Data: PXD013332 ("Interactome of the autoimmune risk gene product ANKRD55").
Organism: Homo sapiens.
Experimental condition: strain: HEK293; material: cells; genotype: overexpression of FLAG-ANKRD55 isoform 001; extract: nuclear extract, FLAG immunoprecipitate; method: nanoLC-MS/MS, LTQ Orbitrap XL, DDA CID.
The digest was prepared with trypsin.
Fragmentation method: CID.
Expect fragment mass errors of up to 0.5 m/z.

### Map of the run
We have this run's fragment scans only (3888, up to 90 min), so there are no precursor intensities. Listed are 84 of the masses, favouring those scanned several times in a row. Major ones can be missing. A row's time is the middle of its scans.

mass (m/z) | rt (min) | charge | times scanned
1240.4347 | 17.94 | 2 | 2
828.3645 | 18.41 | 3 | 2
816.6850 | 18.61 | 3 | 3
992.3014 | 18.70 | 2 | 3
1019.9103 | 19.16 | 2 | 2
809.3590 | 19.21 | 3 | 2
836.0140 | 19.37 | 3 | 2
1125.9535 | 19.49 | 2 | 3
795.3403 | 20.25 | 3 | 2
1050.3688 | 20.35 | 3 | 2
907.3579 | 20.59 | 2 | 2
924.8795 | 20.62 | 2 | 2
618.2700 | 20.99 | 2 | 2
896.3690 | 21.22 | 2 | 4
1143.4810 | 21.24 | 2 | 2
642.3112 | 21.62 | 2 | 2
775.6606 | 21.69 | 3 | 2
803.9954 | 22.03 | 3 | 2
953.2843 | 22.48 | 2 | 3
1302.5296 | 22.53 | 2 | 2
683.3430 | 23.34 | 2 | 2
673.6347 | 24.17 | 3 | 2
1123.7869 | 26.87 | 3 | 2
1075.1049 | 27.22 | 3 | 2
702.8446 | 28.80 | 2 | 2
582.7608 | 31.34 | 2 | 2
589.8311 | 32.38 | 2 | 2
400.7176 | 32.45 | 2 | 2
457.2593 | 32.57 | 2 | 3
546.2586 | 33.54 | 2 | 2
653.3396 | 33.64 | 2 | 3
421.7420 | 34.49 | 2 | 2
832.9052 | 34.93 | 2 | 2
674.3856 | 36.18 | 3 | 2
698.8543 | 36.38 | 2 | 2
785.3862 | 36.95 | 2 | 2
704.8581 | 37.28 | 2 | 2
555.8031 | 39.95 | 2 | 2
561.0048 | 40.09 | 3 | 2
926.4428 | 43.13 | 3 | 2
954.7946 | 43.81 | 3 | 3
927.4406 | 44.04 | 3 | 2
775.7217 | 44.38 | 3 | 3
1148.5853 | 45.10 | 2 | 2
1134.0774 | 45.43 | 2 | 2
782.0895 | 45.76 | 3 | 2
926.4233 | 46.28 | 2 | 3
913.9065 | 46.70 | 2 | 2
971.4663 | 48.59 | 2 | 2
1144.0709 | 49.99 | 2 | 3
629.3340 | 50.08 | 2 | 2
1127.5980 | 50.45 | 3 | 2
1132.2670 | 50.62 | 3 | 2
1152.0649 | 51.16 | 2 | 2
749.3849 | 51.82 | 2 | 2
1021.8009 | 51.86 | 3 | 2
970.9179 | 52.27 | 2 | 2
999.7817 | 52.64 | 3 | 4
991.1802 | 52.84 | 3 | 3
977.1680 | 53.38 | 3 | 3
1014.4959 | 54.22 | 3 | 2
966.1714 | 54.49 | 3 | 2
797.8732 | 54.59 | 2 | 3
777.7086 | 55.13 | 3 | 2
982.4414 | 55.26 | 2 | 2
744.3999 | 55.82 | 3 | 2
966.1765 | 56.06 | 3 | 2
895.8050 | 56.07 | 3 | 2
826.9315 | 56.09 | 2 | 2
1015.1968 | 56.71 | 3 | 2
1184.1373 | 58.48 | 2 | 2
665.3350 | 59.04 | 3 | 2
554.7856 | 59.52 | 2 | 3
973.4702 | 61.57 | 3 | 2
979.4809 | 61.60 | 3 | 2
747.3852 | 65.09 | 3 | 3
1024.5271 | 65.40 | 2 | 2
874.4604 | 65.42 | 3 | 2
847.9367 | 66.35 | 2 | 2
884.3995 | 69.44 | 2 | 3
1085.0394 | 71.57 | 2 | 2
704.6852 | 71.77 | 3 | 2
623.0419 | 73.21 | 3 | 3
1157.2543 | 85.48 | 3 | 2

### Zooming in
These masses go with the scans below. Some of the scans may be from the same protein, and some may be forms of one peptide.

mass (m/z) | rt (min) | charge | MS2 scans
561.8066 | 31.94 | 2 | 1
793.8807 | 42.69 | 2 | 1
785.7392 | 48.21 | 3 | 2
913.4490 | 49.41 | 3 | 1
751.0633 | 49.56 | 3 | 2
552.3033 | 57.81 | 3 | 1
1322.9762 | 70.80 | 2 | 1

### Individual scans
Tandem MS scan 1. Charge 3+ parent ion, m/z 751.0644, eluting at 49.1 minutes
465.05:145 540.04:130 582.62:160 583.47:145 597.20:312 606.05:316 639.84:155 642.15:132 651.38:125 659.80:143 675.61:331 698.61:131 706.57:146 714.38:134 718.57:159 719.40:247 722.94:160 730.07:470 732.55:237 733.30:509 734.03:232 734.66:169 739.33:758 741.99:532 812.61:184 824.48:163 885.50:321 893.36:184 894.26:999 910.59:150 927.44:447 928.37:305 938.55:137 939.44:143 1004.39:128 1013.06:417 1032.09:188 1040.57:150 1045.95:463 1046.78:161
ID: EAEPGTEVDLAVLADLALTPAR (confidence 60%)
From: Histone-lysine N-methyltransferase SETD1A (SETD1A, O15047), if the peptide is right
Labelled peaks:
606.05  y12^2+
698.61  b14^2+
714.38  b7
812.61  b16^2+
927.44  y9
1040.57  y10

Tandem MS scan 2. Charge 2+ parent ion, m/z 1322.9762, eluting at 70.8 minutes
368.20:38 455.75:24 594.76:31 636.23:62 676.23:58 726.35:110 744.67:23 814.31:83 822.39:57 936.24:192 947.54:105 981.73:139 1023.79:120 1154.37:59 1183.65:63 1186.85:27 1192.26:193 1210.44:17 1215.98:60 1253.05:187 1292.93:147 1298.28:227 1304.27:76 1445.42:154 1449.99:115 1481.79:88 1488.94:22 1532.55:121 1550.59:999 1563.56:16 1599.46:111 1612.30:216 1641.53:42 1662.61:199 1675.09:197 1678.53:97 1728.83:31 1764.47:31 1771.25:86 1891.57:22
ID: unidentified

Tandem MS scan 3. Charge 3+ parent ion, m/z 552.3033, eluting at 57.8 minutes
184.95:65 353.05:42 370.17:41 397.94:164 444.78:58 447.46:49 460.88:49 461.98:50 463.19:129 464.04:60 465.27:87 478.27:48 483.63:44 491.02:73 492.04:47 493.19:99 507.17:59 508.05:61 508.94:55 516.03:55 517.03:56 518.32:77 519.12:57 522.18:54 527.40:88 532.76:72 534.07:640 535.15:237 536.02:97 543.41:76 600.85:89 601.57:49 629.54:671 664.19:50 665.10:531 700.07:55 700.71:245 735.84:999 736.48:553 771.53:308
ID: IAAAAGFSDIIHELAR (confidence 99%)
From: Ankyrin repeat domain-containing protein 55 (ANKRD55, Q3KP44)
Labelled peaks:
516.03  b11^2+
527.40  y9^2+
600.85  y10^2+
629.54  y11^2+
665.10  y12^2+
700.71  y13^2+
735.84  y14^2+
771.53  y15^2+

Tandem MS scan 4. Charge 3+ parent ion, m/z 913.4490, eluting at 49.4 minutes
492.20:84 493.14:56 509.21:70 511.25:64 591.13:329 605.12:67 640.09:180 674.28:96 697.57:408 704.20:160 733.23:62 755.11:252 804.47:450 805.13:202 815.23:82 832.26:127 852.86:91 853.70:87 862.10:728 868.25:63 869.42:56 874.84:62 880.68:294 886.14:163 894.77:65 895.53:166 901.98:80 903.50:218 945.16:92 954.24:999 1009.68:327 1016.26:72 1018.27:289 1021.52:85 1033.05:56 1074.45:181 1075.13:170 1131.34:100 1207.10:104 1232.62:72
ID: VPEC(+47.98)NLQALDVDDRTPLHWAAAAGK (confidence 85%)
From: Ankyrin repeat domain-containing protein 55 (ANKRD55, Q3KP44)
Labelled peaks:
511.25  y10^2+
591.13  b5
640.09  y12^2+
674.28  y7
697.57  y13^2+
704.20  b6
804.47  y15^2+
805.13  y22^3+
815.23  b7-NH3
832.26  b7
852.86  y16-H2O^2+
862.10  y16^2+
880.68  y24^3+
954.24  y18^2+
1016.26  b9
1018.27  y19^2+
1021.52  y10
1033.05  b18^2+
1074.45  y20^2+
1131.34  b10
1207.10  y22^2+
1232.62  b22^2+

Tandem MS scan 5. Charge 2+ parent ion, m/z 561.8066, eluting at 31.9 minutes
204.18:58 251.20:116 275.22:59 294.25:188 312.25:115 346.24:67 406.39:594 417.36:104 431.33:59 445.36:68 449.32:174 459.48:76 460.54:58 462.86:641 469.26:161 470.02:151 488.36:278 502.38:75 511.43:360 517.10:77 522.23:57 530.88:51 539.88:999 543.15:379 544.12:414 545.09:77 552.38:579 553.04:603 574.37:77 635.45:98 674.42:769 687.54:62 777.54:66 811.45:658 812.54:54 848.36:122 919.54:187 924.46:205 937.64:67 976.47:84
ID: TPLHWAAAAGK (confidence 99%)
From: Ankyrin repeat domain-containing protein 55 (ANKRD55, Q3KP44)
Labelled peaks:
204.18  y2
275.22  y3
294.25  b3-H2O
312.25  b3
346.24  y4
406.39  y8^2+
417.36  y5
431.33  b4-H2O
449.32  b4
462.86  y9^2+
488.36  y6
511.43  y10^2+
553.04  parent-H2O^2+
635.45  b5
674.42  y7
777.54  b7
811.45  y8
812.54  y8 iso1
848.36  b8
919.54  b9
924.46  y9
976.47  b10

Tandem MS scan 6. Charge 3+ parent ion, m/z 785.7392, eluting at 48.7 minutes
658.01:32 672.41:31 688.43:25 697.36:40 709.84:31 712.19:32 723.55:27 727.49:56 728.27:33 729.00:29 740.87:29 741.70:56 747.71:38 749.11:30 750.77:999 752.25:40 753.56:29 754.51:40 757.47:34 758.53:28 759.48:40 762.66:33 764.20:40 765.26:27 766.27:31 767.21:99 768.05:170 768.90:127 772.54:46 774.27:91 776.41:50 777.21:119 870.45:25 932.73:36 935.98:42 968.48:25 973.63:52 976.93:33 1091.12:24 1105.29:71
ID: none found

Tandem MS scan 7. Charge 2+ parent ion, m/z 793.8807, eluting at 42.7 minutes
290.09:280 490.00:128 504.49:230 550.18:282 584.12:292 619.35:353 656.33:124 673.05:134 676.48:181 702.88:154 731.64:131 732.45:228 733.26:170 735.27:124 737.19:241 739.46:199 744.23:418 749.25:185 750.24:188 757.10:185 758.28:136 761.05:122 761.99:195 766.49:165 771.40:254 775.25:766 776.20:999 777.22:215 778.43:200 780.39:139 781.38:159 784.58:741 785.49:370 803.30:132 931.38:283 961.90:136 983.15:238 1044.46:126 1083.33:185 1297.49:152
ID: VPECNLQALDVDDR (confidence 99%)
From: Ankyrin repeat domain-containing protein 55 (ANKRD55, Q3KP44)
Labelled peaks:
290.09  y2
504.49  y4
619.35  y5
656.33  b6
732.45  y6
744.23  y13^2+
766.49  b7-H2O
784.58  b7
803.30  y7
931.38  y8
1044.46  y9
1297.49  b12

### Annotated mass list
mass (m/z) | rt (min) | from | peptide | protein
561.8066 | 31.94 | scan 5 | TPLHWAAAAGK | ANKRD55
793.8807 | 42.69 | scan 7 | VPECNLQALDVDDR | ANKRD55
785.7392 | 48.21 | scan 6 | unlabelled | -
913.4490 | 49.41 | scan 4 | VPEC(+47.98)NLQALDVDDRTPLHWAAAAGK | ANKRD55
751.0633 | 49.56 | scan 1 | EAEPGTEVDLAVLADLALTPAR (uncertain) | SETD1A, if the peptide is right
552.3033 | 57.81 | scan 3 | IAAAAGFSDIIHELAR | ANKRD55
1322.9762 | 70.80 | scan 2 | unlabelled | -

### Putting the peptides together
- Scans 3, 4, 5 and 7: 4 peptides of Ankyrin repeat domain-containing protein 55 (ANKRD55, Q3KP44). These scans cover residues 237-277 of its 614 residues.